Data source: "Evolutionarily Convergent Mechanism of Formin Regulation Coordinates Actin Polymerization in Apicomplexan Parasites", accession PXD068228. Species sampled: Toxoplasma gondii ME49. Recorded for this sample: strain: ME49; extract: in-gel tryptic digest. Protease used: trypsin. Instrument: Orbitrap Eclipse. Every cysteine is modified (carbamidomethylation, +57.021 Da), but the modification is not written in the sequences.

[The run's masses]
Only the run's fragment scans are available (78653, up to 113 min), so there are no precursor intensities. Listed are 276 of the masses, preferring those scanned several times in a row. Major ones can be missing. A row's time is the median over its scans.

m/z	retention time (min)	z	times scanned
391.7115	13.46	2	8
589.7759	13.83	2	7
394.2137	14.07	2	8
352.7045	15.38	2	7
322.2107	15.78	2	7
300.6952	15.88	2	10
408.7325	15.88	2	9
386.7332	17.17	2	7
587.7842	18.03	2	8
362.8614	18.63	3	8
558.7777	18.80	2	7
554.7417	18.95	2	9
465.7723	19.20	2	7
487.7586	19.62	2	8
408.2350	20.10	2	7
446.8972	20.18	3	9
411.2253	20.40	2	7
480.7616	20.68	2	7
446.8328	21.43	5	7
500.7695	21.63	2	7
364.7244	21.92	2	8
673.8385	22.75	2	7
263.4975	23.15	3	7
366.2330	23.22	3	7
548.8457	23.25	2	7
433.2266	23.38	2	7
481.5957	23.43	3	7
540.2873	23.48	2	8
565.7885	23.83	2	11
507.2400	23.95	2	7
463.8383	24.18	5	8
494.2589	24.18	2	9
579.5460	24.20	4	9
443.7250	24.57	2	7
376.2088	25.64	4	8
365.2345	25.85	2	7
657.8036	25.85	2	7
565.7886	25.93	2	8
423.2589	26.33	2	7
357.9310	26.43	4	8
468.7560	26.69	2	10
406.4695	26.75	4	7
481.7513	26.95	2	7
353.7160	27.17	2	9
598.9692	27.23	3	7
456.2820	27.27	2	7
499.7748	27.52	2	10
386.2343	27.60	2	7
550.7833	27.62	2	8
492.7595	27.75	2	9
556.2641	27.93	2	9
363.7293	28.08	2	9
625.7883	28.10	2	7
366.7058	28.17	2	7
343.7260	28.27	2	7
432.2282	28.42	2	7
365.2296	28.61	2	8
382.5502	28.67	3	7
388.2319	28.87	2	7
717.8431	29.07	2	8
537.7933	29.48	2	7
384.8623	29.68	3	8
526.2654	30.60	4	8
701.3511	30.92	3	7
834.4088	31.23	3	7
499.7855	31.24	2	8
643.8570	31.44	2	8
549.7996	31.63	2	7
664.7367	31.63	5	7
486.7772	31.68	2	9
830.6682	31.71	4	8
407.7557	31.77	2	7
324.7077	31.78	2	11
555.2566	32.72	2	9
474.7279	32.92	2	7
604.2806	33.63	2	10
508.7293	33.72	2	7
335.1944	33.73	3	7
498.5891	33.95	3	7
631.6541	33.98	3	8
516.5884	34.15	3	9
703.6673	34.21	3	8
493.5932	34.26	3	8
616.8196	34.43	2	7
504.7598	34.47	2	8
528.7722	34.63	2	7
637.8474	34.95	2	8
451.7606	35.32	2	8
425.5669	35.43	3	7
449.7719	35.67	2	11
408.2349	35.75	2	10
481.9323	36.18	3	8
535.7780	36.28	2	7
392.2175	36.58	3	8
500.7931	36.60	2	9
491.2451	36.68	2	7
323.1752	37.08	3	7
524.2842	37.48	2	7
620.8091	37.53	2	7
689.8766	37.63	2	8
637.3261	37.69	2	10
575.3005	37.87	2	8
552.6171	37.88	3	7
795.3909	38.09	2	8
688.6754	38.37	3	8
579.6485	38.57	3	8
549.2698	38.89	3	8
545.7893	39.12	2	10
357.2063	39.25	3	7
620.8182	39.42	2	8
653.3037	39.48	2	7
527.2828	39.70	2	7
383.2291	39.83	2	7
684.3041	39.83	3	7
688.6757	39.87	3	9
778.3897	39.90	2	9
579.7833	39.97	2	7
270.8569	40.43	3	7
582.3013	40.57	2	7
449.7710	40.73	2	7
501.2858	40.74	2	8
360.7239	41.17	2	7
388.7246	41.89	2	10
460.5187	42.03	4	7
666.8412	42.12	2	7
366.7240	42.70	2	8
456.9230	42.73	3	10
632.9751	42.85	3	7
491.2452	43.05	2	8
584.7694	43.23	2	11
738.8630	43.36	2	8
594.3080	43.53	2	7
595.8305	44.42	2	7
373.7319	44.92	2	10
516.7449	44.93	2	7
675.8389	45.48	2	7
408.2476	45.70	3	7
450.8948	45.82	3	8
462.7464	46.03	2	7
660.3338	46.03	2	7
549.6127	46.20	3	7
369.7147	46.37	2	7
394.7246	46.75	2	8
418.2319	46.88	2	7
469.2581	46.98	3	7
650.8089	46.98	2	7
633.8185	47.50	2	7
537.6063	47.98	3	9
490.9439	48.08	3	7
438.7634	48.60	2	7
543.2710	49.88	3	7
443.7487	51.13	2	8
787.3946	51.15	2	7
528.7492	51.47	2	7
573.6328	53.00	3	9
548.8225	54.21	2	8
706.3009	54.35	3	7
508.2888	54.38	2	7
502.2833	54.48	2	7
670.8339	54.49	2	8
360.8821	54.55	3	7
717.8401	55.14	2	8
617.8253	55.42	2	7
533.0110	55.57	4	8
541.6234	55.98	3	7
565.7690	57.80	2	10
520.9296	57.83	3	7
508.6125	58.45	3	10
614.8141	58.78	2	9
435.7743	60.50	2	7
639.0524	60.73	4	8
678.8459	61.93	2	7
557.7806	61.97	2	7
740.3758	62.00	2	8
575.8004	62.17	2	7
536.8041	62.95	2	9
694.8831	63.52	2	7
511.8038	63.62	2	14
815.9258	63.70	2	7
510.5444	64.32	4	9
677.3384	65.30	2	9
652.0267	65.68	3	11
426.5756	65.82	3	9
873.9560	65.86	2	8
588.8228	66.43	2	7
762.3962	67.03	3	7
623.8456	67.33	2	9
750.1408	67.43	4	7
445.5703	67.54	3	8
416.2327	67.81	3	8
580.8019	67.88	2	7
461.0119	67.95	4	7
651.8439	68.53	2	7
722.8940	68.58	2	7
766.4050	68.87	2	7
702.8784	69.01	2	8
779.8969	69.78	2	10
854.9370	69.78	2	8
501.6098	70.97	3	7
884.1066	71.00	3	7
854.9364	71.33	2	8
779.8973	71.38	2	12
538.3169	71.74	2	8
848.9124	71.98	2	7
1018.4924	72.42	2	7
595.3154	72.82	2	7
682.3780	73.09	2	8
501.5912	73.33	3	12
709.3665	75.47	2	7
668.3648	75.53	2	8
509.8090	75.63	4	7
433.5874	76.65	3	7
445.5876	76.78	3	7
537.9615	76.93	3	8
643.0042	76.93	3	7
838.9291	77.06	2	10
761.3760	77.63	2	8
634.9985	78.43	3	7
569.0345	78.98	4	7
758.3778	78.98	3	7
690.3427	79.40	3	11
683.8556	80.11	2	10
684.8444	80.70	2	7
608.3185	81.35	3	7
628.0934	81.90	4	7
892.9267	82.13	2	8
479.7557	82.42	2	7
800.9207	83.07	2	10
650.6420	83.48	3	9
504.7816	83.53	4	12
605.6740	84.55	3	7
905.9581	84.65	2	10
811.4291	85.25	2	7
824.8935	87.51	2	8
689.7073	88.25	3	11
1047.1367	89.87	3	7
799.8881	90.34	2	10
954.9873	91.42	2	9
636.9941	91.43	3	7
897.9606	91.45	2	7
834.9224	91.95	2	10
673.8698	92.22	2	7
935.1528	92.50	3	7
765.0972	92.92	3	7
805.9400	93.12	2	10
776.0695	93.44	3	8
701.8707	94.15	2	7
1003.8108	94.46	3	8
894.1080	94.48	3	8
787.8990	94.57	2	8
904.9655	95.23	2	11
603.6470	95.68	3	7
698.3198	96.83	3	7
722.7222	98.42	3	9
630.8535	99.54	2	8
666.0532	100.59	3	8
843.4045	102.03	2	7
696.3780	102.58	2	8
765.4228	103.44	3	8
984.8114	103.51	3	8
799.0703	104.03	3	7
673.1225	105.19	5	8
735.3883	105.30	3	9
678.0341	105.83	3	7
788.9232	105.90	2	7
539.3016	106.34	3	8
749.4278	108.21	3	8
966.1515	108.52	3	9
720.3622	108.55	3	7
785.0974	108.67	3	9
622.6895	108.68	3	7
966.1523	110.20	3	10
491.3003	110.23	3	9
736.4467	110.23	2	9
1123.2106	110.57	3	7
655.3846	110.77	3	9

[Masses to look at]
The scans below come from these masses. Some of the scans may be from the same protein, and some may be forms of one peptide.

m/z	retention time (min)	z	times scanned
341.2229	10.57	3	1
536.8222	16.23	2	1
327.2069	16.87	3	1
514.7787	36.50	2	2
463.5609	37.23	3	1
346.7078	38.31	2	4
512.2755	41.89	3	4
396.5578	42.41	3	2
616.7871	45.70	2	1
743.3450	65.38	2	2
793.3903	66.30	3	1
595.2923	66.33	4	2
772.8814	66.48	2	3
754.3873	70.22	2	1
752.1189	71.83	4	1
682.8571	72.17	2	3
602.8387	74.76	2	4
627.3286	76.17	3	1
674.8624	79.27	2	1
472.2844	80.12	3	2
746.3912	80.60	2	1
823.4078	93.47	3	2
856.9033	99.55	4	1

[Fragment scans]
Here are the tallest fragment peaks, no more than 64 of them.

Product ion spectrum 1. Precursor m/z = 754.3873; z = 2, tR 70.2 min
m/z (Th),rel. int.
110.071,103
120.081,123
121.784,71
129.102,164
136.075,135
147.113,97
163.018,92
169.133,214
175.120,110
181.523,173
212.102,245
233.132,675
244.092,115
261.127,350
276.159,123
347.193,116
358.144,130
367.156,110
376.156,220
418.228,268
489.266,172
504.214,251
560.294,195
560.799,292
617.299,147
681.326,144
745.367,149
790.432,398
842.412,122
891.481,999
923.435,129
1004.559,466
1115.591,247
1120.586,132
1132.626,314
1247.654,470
Shortlist:
1) M[Oxidation]LDQLTSTLAAAEK | very strong, 99%
Annotation:
y1-H2O	129.102
y1	147.113
a2	233.132
internal-DQ	244.092
b2	261.127
y2	276.159
y3	347.193
b3-H2O	358.144
b3	376.156
y4	418.228
y5	489.266
b4	504.214
b5	617.299
y8	790.432
y9	891.481
y10	1004.559
y11-NH3	1115.591
y11	1132.626
y12	1247.654

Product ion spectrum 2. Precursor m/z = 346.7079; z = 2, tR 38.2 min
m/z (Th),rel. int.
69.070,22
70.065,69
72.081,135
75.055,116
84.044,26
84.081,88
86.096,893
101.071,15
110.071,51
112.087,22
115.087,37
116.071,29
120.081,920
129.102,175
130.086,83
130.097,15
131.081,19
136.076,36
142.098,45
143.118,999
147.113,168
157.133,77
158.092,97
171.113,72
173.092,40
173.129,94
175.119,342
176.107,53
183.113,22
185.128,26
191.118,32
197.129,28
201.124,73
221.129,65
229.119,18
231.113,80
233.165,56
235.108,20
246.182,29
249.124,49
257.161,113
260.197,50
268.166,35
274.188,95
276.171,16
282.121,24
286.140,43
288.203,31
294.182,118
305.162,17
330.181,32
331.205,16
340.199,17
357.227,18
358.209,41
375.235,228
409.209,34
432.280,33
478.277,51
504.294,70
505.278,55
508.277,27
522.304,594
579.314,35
Shortlist: unidentified

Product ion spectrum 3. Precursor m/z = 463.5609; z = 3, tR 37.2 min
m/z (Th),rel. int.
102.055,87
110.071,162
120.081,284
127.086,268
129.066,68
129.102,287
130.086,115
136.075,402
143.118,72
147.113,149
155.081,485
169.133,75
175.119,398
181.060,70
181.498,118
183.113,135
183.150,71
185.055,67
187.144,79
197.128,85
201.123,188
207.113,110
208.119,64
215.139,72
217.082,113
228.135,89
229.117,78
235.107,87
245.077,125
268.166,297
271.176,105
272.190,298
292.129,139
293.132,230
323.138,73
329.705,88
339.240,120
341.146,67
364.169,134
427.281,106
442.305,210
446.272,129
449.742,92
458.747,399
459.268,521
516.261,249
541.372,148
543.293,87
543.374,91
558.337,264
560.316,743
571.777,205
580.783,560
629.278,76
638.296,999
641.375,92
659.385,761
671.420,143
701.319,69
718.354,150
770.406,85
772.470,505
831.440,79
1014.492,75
Shortlist:
1) LDEDEEDVLRR | very strong, 99%
Annotation:
Imm-E	102.055
y1	175.119
a2	201.123
b2	229.117
y4 2+	272.190
y5 2+	329.705
y3-NH3	427.281
y7-H2O 2+	449.742
y7 2+	458.747
y8 2+	516.261
y4	543.374
y9-H2O 2+	571.777
y9 2+	580.783
y10 2+	638.296
y5-NH3	641.375
y8-NH3	1014.492

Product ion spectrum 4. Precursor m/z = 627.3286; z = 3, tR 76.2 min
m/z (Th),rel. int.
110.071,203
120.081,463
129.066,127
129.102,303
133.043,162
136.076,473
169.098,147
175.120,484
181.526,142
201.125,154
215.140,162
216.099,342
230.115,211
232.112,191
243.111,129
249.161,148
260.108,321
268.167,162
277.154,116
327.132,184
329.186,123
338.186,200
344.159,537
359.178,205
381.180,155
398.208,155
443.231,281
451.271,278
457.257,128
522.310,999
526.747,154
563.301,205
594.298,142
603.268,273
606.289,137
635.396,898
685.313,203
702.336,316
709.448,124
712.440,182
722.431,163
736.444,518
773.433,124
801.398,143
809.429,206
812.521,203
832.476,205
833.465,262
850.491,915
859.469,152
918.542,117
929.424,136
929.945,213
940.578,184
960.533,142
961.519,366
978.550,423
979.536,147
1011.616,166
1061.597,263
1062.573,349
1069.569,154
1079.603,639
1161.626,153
Shortlist:
1) TNQVCVVTQNTLALYR | very strong, 99%
Annotation:
Imm-C(cam)	133.043
Imm-Y	136.076
y1	175.120
internal-VT	201.125
internal-TL	215.140
b2	216.099
internal-TQ	230.115
internal-VC-CO	232.112
internal-NQ	243.111
internal-VC	260.108
b3-NH3	327.132
internal-VTQ	329.186
y2	338.186
b3	344.159
internal-VCV	359.178
b4	443.231
y3	451.271
y4	522.310
b5	603.268
y5	635.396
b6-NH3	685.313
b6	702.336
y6	736.444
b7	801.398
y7-H2O	832.476
y7-NH3	833.465
y7	850.491
y8-H2O	960.533
y8-NH3	961.519
y8	978.550
y9-H2O	1061.597
y9-NH3	1062.573
y9	1079.603
y10-NH3	1161.626

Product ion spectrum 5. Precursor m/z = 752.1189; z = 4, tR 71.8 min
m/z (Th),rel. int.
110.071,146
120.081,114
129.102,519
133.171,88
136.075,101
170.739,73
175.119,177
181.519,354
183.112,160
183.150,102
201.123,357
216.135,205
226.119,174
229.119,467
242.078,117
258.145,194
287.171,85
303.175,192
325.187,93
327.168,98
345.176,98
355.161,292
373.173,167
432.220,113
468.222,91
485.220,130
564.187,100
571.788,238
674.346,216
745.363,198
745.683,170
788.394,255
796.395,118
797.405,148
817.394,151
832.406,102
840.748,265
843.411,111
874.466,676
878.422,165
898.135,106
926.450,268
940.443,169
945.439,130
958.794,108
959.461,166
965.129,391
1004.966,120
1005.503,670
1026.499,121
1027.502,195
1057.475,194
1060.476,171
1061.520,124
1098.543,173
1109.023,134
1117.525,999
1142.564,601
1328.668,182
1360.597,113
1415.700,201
Shortlist:
1) IDSGIASKPQESETFSSVHMSILEEQR | very strong, 99%
Annotation:
Imm-H	110.071
Imm-F	120.081
y1	175.119
a2	201.123
internal-SK	216.135
internal-PQ	226.119
b2	229.119
internal-SGI	258.145
internal-ASK	287.171
y2	303.175
a4	345.176
b4-H2O	355.161
b4	373.173
y3	432.220
y9 2+	571.788
y5	674.346
y19 3+	745.363
y14 2+	832.406
y22 3+	840.748
y7	874.466
y23 3+	878.422
y25 3+	926.450
y16 2+	940.443
y17 2+	1004.966
y8	1005.503
y18-NH3 2+	1060.476
y19-NH3 2+	1109.023
y19 2+	1117.525
y9	1142.564
y11	1328.668
y12	1415.700

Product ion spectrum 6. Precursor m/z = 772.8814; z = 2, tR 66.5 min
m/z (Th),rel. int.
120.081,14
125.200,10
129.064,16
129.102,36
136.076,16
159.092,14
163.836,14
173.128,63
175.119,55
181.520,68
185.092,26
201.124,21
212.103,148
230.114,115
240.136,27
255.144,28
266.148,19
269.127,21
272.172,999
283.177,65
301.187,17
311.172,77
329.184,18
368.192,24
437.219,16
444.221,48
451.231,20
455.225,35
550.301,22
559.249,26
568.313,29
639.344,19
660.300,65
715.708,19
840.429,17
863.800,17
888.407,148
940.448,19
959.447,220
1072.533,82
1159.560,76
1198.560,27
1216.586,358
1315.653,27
Shortlist:
1) GATVGSLADLTDGDPR | very strong, 99%
Annotation:
b2	129.064
internal-TV-CO	173.128
y1	175.119
internal-TV	201.124
b3-H2O	212.103
b3	230.114
y2-NH3	255.144
y2	272.172
a4	301.187
b4-H2O	311.172
b4	329.184
b5-H2O	368.192
y4	444.221
b6-H2O	455.225
y5	559.249
b7-H2O	568.313
b8-H2O	639.344
y6	660.300
y8	888.407
y9	959.447
y10	1072.533
y11	1159.560
y12-H2O	1198.560
y12	1216.586
y13	1315.653

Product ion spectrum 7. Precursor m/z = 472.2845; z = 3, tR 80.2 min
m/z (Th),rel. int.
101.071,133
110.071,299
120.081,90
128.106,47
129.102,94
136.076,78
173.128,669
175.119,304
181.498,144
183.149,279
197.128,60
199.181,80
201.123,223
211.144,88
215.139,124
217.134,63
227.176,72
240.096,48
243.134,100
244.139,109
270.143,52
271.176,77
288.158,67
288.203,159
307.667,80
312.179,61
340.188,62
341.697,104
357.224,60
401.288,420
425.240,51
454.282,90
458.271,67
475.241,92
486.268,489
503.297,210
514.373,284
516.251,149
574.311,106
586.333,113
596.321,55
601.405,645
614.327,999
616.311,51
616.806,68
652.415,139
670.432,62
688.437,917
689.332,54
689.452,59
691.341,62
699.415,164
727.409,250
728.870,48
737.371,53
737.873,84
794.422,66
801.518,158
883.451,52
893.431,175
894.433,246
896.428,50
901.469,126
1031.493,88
Shortlist:
1) SRLEQLSSLLLR | very strong, 99%
Annotation:
Imm-Q	101.071
y1	175.119
internal-LL-CO	199.181
internal-LE-CO	215.139
internal-LL	227.176
internal-LE	243.134
b2	244.139
internal-LSS-H2O	270.143
y2-NH3	271.176
internal-LSS	288.158
y2	288.203
b5 2+	307.667
b3	357.224
y3	401.288
a4	458.271
b4	486.268
y4	514.373
a5	586.333
b5-H2O	596.321
y5	601.405
b5	614.327
y6-H2O	670.432
y6	688.437
a6	699.415
b6	727.409
y7	801.518
b8	901.469
Looks chimeric with: TVPLEISLHGFDVYHR (4+), giving b2 201.123, y2 312.179, y3 475.241, y4 574.311, y5 689.332, y7 893.431

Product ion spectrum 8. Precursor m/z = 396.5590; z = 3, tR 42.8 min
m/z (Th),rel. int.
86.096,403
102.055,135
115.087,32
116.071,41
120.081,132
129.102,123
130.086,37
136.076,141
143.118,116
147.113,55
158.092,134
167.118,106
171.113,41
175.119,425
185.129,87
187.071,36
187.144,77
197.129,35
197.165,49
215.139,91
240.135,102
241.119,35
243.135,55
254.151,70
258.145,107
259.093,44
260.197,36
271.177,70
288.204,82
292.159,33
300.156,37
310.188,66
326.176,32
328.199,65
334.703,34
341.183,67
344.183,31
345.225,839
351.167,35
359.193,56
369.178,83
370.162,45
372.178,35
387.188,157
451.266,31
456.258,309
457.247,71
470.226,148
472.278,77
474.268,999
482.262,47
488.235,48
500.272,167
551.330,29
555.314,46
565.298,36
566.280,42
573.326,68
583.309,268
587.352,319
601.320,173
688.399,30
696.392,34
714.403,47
Shortlist:
1) LETEKLGLER | moderate, 65%
Annotation:
Imm-L/I	86.096
Imm-E	102.055
internal-LG-CO	143.118
y1-NH3	158.092
internal-LG	171.113
y1	175.119
a2	215.139
internal-EK-H2O	240.135
b2	243.135
internal-EK	258.145
b5-H2O 2+	292.159
internal-GLE	300.156
internal-TEK-H2O	341.183
b3	344.183
internal-TEK	359.193
y4-H2O	456.258
internal-TEKL	472.278
y4	474.268
internal-ETEK	488.235
a5	573.326
b5-H2O	583.309
y5	587.352
b5	601.320
b6-H2O	696.392
b6	714.403

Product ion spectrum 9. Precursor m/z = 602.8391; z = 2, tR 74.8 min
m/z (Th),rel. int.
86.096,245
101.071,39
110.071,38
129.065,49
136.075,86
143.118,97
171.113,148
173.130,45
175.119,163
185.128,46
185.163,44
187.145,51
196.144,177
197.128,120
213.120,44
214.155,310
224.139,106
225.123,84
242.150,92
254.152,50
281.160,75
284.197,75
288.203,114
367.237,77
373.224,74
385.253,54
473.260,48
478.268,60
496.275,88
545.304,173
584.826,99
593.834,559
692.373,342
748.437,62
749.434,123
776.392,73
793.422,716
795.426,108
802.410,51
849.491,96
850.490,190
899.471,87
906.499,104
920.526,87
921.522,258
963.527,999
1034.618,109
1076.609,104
Shortlist:
1) QLGLTFQELR | very strong, 99%
Annotation:
Imm-L/I	86.096
a1	101.071
internal-LG-CO	143.118
internal-LG	171.113
y1	175.119
a2	214.155
b2-H2O	224.139
b2-NH3	225.123
b2	242.150
b3-H2O	281.160
internal-LGL	284.197
y2	288.203
y8-H2O 2+	473.260
b5-NH3	496.275
y4	545.304
p-H2O 2+	593.834
y5	692.373
y6-NH3	776.392
y6	793.422
y7	906.499
y8	963.527
y9	1076.609

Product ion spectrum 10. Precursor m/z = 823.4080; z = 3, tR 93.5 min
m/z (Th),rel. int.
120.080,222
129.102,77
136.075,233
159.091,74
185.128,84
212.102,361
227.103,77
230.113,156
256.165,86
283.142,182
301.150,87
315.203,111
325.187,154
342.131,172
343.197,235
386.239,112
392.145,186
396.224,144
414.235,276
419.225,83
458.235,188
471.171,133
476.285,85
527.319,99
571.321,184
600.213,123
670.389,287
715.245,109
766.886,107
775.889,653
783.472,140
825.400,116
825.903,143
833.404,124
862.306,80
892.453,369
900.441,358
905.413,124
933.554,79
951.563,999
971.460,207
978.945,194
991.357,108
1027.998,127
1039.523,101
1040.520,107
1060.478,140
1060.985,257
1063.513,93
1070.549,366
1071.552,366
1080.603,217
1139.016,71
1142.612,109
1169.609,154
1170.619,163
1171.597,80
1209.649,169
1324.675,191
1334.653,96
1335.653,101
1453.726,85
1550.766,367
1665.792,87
Shortlist:
1) ASALAIFEDPEDEEPAIVLSSHK | very strong, 99%
Annotation:
Imm-F	120.080
y1-H2O	129.102
internal-AL	185.128
b3-H2O	212.102
internal-PE	227.103
b3	230.113
internal-ALA	256.165
a4	315.203
b4-H2O	325.187
internal-EDP	342.131
b4	343.197
a5	386.239
internal-FED	392.145
b5-H2O	396.224
b5	414.235
y4	458.235
internal-EDPE	471.171
y9 2+	476.285
b6	527.319
y5	571.321
internal-PEDEE	600.213
y6	670.389
y14-H2O 2+	766.886
y14 2+	775.889
y7	783.472
y15 2+	833.404
b9-H2O	900.441
y9-H2O	933.554
y9	951.563
y17 2+	971.460
y18 2+	1027.998
y19 2+	1063.513
y10	1080.603
y11	1209.649
y12	1324.675
y13	1453.726
y14	1550.766
y15	1665.792

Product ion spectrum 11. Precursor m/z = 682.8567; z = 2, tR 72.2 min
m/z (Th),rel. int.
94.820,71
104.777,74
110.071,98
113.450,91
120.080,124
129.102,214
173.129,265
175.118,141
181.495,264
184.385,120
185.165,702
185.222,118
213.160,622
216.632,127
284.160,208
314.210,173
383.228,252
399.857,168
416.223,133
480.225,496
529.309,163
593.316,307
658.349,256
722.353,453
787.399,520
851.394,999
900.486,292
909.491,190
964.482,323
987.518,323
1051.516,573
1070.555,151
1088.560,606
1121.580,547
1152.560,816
Shortlist:
1) VLTSLEELAM[Oxidation]SR | very strong, 99%
Annotation:
y1	175.118
a2	185.165
b2	213.160
b3	314.210
b4-H2O	383.228
y4	480.225
y5-CH4SO	529.309
y5	593.316
y6-CH4SO	658.349
y6	722.353
y7-CH4SO	787.399
y7	851.394
y8-CH4SO	900.486
y8	964.482
y9-CH4SO	987.518
y9	1051.516
y10-CH4SO	1088.560
y10	1152.560

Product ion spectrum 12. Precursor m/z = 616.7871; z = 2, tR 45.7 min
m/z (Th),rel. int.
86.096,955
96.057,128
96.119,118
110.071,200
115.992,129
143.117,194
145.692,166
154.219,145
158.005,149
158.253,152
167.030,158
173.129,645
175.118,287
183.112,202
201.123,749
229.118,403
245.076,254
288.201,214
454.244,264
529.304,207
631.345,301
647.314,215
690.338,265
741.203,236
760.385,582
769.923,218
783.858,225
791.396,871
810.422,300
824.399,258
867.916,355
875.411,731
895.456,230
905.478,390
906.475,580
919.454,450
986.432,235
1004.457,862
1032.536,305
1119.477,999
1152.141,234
Shortlist:
1) LDEDEEDVLR | very strong, 99%
Annotation:
Imm-L/I	86.096
y1	175.118
a2	201.123
b2	229.118
internal-DE	245.076
y2	288.201
y5	631.345
y6	760.385
y7	875.411
y8-H2O	986.432
y8	1004.457
y9	1119.477

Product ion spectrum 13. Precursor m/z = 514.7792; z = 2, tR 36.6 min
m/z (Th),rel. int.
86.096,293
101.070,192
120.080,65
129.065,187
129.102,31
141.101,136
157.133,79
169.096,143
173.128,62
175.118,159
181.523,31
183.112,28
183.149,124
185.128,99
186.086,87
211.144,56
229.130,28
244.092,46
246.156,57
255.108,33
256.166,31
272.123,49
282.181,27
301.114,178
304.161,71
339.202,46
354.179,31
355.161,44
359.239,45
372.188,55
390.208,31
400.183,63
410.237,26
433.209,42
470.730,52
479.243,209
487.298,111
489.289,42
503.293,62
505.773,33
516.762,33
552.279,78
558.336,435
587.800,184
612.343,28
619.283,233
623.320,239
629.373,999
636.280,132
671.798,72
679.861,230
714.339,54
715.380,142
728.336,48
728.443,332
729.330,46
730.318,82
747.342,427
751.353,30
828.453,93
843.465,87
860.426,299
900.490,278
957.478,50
Shortlist:
1) GAGDVAAQLAR | very strong, 99%
Annotation:
Imm-L/I	86.096
a2	101.070
b2	129.065
internal-LA-CO	157.133
y1	175.118
internal-LA	185.128
b3	186.086
y2-NH3	229.130
internal-AGD	244.092
y2	246.156
internal-GDV	272.123
b4	301.114
y3	359.239
a5	372.188
b5	400.183
y4	487.298
p-H2O 2+	505.773
y5	558.336
y6-NH3	612.343
y6	629.373
y7	728.443
y8	843.465
y9	900.490

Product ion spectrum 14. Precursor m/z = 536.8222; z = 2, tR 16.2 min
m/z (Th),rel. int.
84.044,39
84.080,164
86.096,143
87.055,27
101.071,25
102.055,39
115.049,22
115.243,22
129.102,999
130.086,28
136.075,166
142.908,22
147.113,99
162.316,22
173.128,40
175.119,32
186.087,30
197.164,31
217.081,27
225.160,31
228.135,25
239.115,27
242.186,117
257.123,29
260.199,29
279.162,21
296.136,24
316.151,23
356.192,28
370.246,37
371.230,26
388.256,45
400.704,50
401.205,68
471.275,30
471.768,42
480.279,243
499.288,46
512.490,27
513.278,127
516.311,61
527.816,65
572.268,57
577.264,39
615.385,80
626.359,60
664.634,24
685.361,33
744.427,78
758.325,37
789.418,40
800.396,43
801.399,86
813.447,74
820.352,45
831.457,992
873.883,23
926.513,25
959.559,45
Shortlist:
1) LKSEVQQLK | very strong, 99%
Annotation:
Imm-E-H2O	84.044
Imm-K-NH3	84.080
Imm-L/I	86.096
Imm-Q	101.071
Imm-E	102.055
y1-H2O	129.102
y1-NH3	130.086
y1	147.113
internal-SE	217.081
b2-NH3	225.160
internal-VQ	228.135
b2	242.186
internal-QQ	257.123
y2	260.199
internal-SEV	316.151
internal-VQQ	356.192
y3-H2O	370.246
y3-NH3	371.230
y3	388.256
y8-H2O 2+	471.275
y8-NH3 2+	471.768
y8 2+	480.279
y4-NH3	499.288
y4	516.311
p-H2O 2+	527.816
y5	615.385
y6	744.427
b7	813.447
y7	831.457
y8	959.559

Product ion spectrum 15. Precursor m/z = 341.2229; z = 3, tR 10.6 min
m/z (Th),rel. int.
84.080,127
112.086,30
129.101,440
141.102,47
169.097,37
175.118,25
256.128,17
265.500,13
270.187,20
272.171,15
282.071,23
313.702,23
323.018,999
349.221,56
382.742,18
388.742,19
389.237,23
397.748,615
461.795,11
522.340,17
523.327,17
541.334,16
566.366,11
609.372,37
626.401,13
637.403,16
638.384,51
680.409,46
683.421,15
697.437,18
Shortlist:
1) VKPASPK[Trimethyl]PR | strong, 90%
Annotation:
Imm-K-NH3	84.080
Imm-R-NH3	112.086
y1	175.118
internal-PAS	256.128
y7 3+	265.500
y4 2+	270.187
y2	272.171
y5 2+	313.702
y6 2+	349.221
y7-H2O 2+	388.742
y7-NH3 2+	389.237
y7 2+	397.748
y8 2+	461.795
y4-NH3	522.340
internal-PASPK[Trimethyl]	523.327
y5-NH3	609.372
y5	626.401
y6-NH3	680.409
y6	697.437

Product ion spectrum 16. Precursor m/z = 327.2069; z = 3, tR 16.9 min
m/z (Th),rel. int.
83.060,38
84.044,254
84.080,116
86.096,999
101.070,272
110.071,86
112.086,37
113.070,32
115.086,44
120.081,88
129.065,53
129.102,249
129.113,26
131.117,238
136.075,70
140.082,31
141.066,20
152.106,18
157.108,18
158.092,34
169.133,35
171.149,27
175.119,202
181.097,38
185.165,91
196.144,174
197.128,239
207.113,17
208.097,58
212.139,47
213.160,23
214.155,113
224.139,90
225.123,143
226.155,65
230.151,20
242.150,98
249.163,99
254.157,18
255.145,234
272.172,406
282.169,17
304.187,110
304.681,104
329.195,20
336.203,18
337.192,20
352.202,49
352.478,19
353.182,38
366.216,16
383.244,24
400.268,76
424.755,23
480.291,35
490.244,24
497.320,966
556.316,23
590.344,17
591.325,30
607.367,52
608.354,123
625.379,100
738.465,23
Relative to scan 15, this peptide measures about 42.05 Da lighter. The peaks in common include scan 15's y1 and y2. Moved by the same mass, divided by the ion's charge: that scan's y4 2+ to 249.163.
Shortlist:
1) VKPASPKPR | very strong, 98%
Annotation:
Imm-K-NH3	84.080
Imm-R-NH3	112.086
Imm-R	129.113
y1-H2O	157.108
y1-NH3	158.092
y1	175.119
b5 2+	242.150
y4 2+	249.163
y2-NH3	255.145
y2	272.172
internal-PASP	353.182
y3-NH3	383.244
y3	400.268
y4-NH3	480.291
y4	497.320

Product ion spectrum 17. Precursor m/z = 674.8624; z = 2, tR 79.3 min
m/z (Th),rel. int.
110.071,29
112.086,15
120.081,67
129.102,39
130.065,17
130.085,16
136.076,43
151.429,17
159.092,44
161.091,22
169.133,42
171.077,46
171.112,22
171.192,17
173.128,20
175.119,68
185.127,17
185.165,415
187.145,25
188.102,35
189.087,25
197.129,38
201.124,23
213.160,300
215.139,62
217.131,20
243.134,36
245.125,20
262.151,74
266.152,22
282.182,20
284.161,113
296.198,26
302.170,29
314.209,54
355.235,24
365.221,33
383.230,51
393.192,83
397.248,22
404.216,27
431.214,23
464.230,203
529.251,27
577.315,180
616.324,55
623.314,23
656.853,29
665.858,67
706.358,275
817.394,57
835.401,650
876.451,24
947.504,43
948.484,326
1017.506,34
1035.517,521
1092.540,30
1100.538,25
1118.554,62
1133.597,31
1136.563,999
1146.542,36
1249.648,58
Relative to scan 11, this peptide measures about 15.99 Da lighter. Shared peaks include scan 11's b2, b3 and y1. Shifted by that mass: scan 11's y4 to 464.230, y5 to 577.315, y6 to 706.358, y7 to 835.401, y8 to 948.484.
Shortlist:
1) VLTSLEELAMSR | very strong, 99%
Annotation:
Imm-R-NH3	112.086
internal-TS-CO	161.091
internal-TS-H2O	171.077
internal-SL-CO	173.128
y1	175.119
internal-LA	185.127
a2	185.165
internal-TS	189.087
internal-SL	201.124
b2	213.160
internal-LE	243.134
y2-NH3	245.125
y2	262.151
b3-H2O	296.198
b3	314.209
b4-H2O	383.230
y3	393.192
internal-TSLE	431.214
y4	464.230
y5	577.315
y11-H2O 2+	616.324
p-H2O 2+	665.858
y6	706.358
y7-H2O	817.394
y7	835.401
y8	948.484
y9-H2O	1017.506
y9	1035.517
y10-H2O	1118.554
y10	1136.563
y11	1249.648
Looks chimeric with: LTSVAMLVEAADK (2+), giving b2 215.139, b3 302.170, y4 404.216, y8 876.451, y11 1133.597

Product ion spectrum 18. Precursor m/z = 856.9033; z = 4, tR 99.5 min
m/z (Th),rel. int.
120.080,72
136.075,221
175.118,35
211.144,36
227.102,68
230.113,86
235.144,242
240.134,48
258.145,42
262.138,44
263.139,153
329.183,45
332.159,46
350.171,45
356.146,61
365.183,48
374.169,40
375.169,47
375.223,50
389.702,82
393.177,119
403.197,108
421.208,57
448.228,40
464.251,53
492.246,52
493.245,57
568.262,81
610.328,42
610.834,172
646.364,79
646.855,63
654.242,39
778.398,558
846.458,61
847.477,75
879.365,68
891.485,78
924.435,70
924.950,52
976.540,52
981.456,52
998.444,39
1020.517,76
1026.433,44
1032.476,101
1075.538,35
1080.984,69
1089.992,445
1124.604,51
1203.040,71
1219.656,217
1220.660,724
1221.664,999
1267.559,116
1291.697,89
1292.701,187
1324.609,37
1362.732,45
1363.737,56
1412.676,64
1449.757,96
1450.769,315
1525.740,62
Shortlist:
1) DMDRDVFFTATLLHGQTDDPEEIPLYEEK | strong, 90%
Annotation:
Imm-F	120.080
Imm-Y	136.075
y2-H2O	258.145
internal-PEE	356.146
y6 2+	389.702
y4	568.262
y6	778.398
b7	879.365
y7	891.485
b16 2+	924.435
a8	998.444
y8	1020.517
b8	1026.433
b18 2+	1032.476
b19-H2O 2+	1080.984
b19 2+	1089.992
b21 2+	1203.040
b22 2+	1267.559
b13	1525.740
Looks chimeric with: YVSAAPFESLSAIIDK (2+), giving y2 262.138, b2 263.139, b3 350.171, y3 375.223, b4 421.208, b5 492.246, y11 1219.656, b14 1449.757

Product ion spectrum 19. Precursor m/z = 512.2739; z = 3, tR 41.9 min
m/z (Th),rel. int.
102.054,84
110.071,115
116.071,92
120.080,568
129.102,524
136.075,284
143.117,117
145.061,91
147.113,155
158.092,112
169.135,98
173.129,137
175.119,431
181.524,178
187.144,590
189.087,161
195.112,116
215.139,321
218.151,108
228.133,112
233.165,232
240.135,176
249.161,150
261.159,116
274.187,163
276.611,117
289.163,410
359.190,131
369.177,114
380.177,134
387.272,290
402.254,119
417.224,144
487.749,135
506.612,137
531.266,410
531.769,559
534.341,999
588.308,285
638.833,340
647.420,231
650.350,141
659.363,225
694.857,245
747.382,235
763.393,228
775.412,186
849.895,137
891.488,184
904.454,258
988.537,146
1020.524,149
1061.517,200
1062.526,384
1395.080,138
Shortlist:
1) KEEKEDELFIVR | very strong, 99%
Annotation:
Imm-E	102.054
Imm-F	120.080
y1-NH3	158.092
y1	175.119
b2-H2O	240.135
y2	274.187
a3	359.190
b3-H2O	369.177
b6 2+	380.177
y3	387.272
y4	534.341
y5	647.420
y11-H2O 2+	694.857
y7	891.488
y8	1020.524

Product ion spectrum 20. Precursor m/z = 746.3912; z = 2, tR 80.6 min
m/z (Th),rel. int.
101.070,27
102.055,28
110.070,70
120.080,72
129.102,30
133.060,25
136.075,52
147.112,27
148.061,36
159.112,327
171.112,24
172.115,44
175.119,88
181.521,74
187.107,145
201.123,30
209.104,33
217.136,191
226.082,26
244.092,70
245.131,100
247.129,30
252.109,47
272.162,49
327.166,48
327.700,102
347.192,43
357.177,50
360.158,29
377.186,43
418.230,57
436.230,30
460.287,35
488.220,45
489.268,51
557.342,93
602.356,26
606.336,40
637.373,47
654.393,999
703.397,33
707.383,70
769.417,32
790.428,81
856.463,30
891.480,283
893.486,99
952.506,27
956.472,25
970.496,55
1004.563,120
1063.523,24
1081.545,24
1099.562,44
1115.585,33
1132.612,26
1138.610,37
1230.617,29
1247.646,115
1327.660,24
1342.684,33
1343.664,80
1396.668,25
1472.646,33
Against scan 1, this peptide measures about 15.99 Da lighter. Recurring here: scan 1's y3, y4, y5, y8, y9, y10, y11 and y12. Moved by the same mass: that scan's b2 to 245.131, b3 to 360.158, b4 to 488.220.
Shortlist:
1) MLDQLTSTLAAAEK | very strong, 99%
Annotation:
Imm-Q	101.070
Imm-E	102.055
y1-H2O	129.102
y1	147.112
a2	217.136
b2	245.131
y3	347.192
internal-LDQ	357.177
b3	360.158
y4	418.230
b4	488.220
y5	489.268
y6	602.356
y7	703.397
y8	790.428
y9	891.480
y10	1004.563
y11-NH3	1115.585
y11	1132.612
y12-NH3	1230.617
y12	1247.646
b13-H2O	1327.660
Looks chimeric with: SVTGLLAHNPFQNSDPPTALR (3+), giving y1 175.119, b2 187.107, y4 460.287, y5 557.342, y6 654.393, y7 769.417, b9 893.486, y9 970.496

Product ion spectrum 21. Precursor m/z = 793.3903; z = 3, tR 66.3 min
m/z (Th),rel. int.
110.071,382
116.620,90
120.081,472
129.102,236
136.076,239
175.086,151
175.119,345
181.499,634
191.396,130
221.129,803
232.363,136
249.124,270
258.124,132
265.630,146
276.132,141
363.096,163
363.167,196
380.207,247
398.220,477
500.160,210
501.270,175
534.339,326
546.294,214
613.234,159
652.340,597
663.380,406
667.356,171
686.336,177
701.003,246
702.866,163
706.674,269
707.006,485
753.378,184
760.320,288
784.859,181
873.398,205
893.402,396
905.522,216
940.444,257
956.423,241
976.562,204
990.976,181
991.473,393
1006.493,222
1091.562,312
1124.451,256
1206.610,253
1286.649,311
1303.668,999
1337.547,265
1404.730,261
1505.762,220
Shortlist:
1) LFHSDCITTPDDANKEFVIR | very strong, 99%
Annotation:
Imm-H	110.071
Imm-F	120.081
y1	175.119
internal-SDC	363.096
b3-H2O	380.207
b3	398.220
internal-HSDC	500.160
y4	534.339
y9 2+	546.294
y11 2+	652.340
y5	663.380
y12 2+	702.866
y18 3+	706.674
y18 3+ M+1	707.006
y13 2+	753.378
b6	760.320
b7	873.398
y7	905.522
b8-H2O	956.423
y8	976.562
y17 2+	990.976
y17 2+ M+1	991.473
y10	1206.610
y11-NH3	1286.649
y11	1303.668
y12	1404.730
y13	1505.762

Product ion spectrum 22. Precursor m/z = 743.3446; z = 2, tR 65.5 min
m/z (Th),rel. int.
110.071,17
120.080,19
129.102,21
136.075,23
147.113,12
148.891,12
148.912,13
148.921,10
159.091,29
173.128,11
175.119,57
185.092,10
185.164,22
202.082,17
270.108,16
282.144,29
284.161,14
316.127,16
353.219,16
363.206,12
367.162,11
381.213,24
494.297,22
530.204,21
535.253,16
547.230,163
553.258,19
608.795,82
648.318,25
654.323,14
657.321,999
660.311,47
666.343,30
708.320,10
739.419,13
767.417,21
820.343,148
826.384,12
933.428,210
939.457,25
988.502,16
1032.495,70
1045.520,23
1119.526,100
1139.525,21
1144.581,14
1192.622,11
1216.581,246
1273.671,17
Shortlist:
1) GDPPSVLCIPCDR | very strong, 99%
Annotation:
y1	175.119
internal-PS	185.092
b3	270.108
internal-PPS	282.144
internal-PSV	284.161
b4	367.162
internal-PPSV	381.213
internal-PPSVL	494.297
y4-NH3	530.204
b6-H2O	535.253
y4	547.230
b6	553.258
y10 2+	608.795
y11-H2O 2+	648.318
internal-PPSVLC	654.323
y11 2+	657.321
y5	660.311
b7	666.343
y6	820.343
b8	826.384
y7	933.428
b9	939.457
y8	1032.495
y9	1119.526
y10	1216.581

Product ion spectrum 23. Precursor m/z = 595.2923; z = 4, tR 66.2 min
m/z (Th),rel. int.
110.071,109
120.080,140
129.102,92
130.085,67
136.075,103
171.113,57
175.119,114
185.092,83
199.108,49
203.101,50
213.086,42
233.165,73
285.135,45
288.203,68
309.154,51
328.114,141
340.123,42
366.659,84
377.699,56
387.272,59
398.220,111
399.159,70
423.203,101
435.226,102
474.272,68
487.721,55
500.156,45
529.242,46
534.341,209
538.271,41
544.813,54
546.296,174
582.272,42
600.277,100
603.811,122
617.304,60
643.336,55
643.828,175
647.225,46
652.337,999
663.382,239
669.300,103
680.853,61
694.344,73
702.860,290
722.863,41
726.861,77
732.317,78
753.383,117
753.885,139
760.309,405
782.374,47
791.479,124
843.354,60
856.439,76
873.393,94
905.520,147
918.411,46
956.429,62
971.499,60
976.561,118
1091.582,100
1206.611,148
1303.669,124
Same neutral mass as scan 21, at another charge and at about the same time. Recurring here: scan 21's y7, y8, y9 2+, y10, y11, y11 2+, y12 2+ and y13 2+.
Shortlist:
1) LFHSDCITTPDDANKEFVIR | very strong, 99%
Annotation:
Imm-H	110.071
Imm-F	120.080
internal-TP-CO	171.113
y1	175.119
internal-PD-CO	185.092
internal-TP	199.108
internal-TT	203.101
internal-PD	213.086
a2	233.165
internal-FH	285.135
y2	288.203
internal-PDD	328.114
internal-HSD	340.123
y3	387.272
b3	398.220
y11 3+	435.226
b8 2+	487.721
internal-HSDC	500.156
b9-H2O 2+	529.242
y4	534.341
y9 2+	546.296
b5-H2O	582.272
b5	600.277
y10 2+	603.811
y11-H2O 2+	643.336
y11-NH3 2+	643.828
y11 2+	652.337
y5	663.382
y12-NH3 2+	694.344
y12 2+	702.860
a6	732.317
y13 2+	753.383
y13 2+ M+1	753.885
b6	760.309
y6	791.479
b7	873.393
y7	905.520
b8-H2O	956.429
y8	976.561
y9	1091.582
y10	1206.611
y11	1303.669

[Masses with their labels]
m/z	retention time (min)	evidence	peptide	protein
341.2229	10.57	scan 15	VKPASPK[Trimethyl]PR	PH domain-containing protein (S8GEJ5)
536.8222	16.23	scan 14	LKSEVQQLK	PH domain-containing protein (S8GEJ5)
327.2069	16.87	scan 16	VKPASPKPR	PH domain-containing protein (S8GEJ5)
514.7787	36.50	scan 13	GAGDVAAQLAR	PH domain-containing protein (S8GEJ5)
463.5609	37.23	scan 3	LDEDEEDVLRR	PH domain-containing protein (S8GEJ5)
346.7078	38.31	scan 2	unlabelled	-
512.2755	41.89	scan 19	KEEKEDELFIVR	PH domain-containing protein (S8GEJ5)
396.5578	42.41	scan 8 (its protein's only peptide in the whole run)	LETEKLGLER (uncertain)	Uncharacterized protein (S8EU13), if the peptide is right (rests on one peptide)
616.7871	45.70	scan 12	LDEDEEDVLR	PH domain-containing protein (S8GEJ5)
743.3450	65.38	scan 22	GDPPSVLCIPCDR	PH domain-containing protein (S8GEJ5)
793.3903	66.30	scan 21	LFHSDCITTPDDANKEFVIR	PH domain-containing protein (S8GEJ5)
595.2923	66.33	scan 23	LFHSDCITTPDDANKEFVIR	PH domain-containing protein (S8GEJ5)
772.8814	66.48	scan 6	GATVGSLADLTDGDPR	PH domain-containing protein (S8GEJ5)
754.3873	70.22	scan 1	M[Oxidation]LDQLTSTLAAAEK	PH domain-containing protein (S8GEJ5)
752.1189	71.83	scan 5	IDSGIASKPQESETFSSVHMSILEEQR	PH domain-containing protein (S8GEJ5)
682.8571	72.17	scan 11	VLTSLEELAM[Oxidation]SR	PH domain-containing protein (S8GEJ5)
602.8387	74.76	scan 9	QLGLTFQELR	PH domain-containing protein (S8GEJ5)
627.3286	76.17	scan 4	TNQVCVVTQNTLALYR	PH domain-containing protein (S8GEJ5)
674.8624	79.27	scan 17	VLTSLEELAMSR	PH domain-containing protein (S8GEJ5)
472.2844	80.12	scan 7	SRLEQLSSLLLR	PH domain-containing protein (S8GEJ5)
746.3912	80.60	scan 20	MLDQLTSTLAAAEK	PH domain-containing protein (S8GEJ5)
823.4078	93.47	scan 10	ASALAIFEDPEDEEPAIVLSSHK	PH domain-containing protein (S8GEJ5)
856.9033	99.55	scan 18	DMDRDVFFTATLLHGQTDDPEEIPLYEEK	PH domain-containing protein (S8GEJ5)

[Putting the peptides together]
- Scans 1, 3, 4, 5, 6, 7, 9, 10, 11, 12, 13, 14, 15, 16, 17, 18, 19, 20, 21, 22 and 23: 17 peptides of PH domain-containing protein (TGME49_202120, S8GEJ5). These scans cover residues 299-309, 319-330, 380-393, 417-425, 434-460, 474-483, 561-587, 593-604, 614-642, 648-670, 779-791, 840-848, 875-886, 905-924 and 968-983 of its 1322 residues.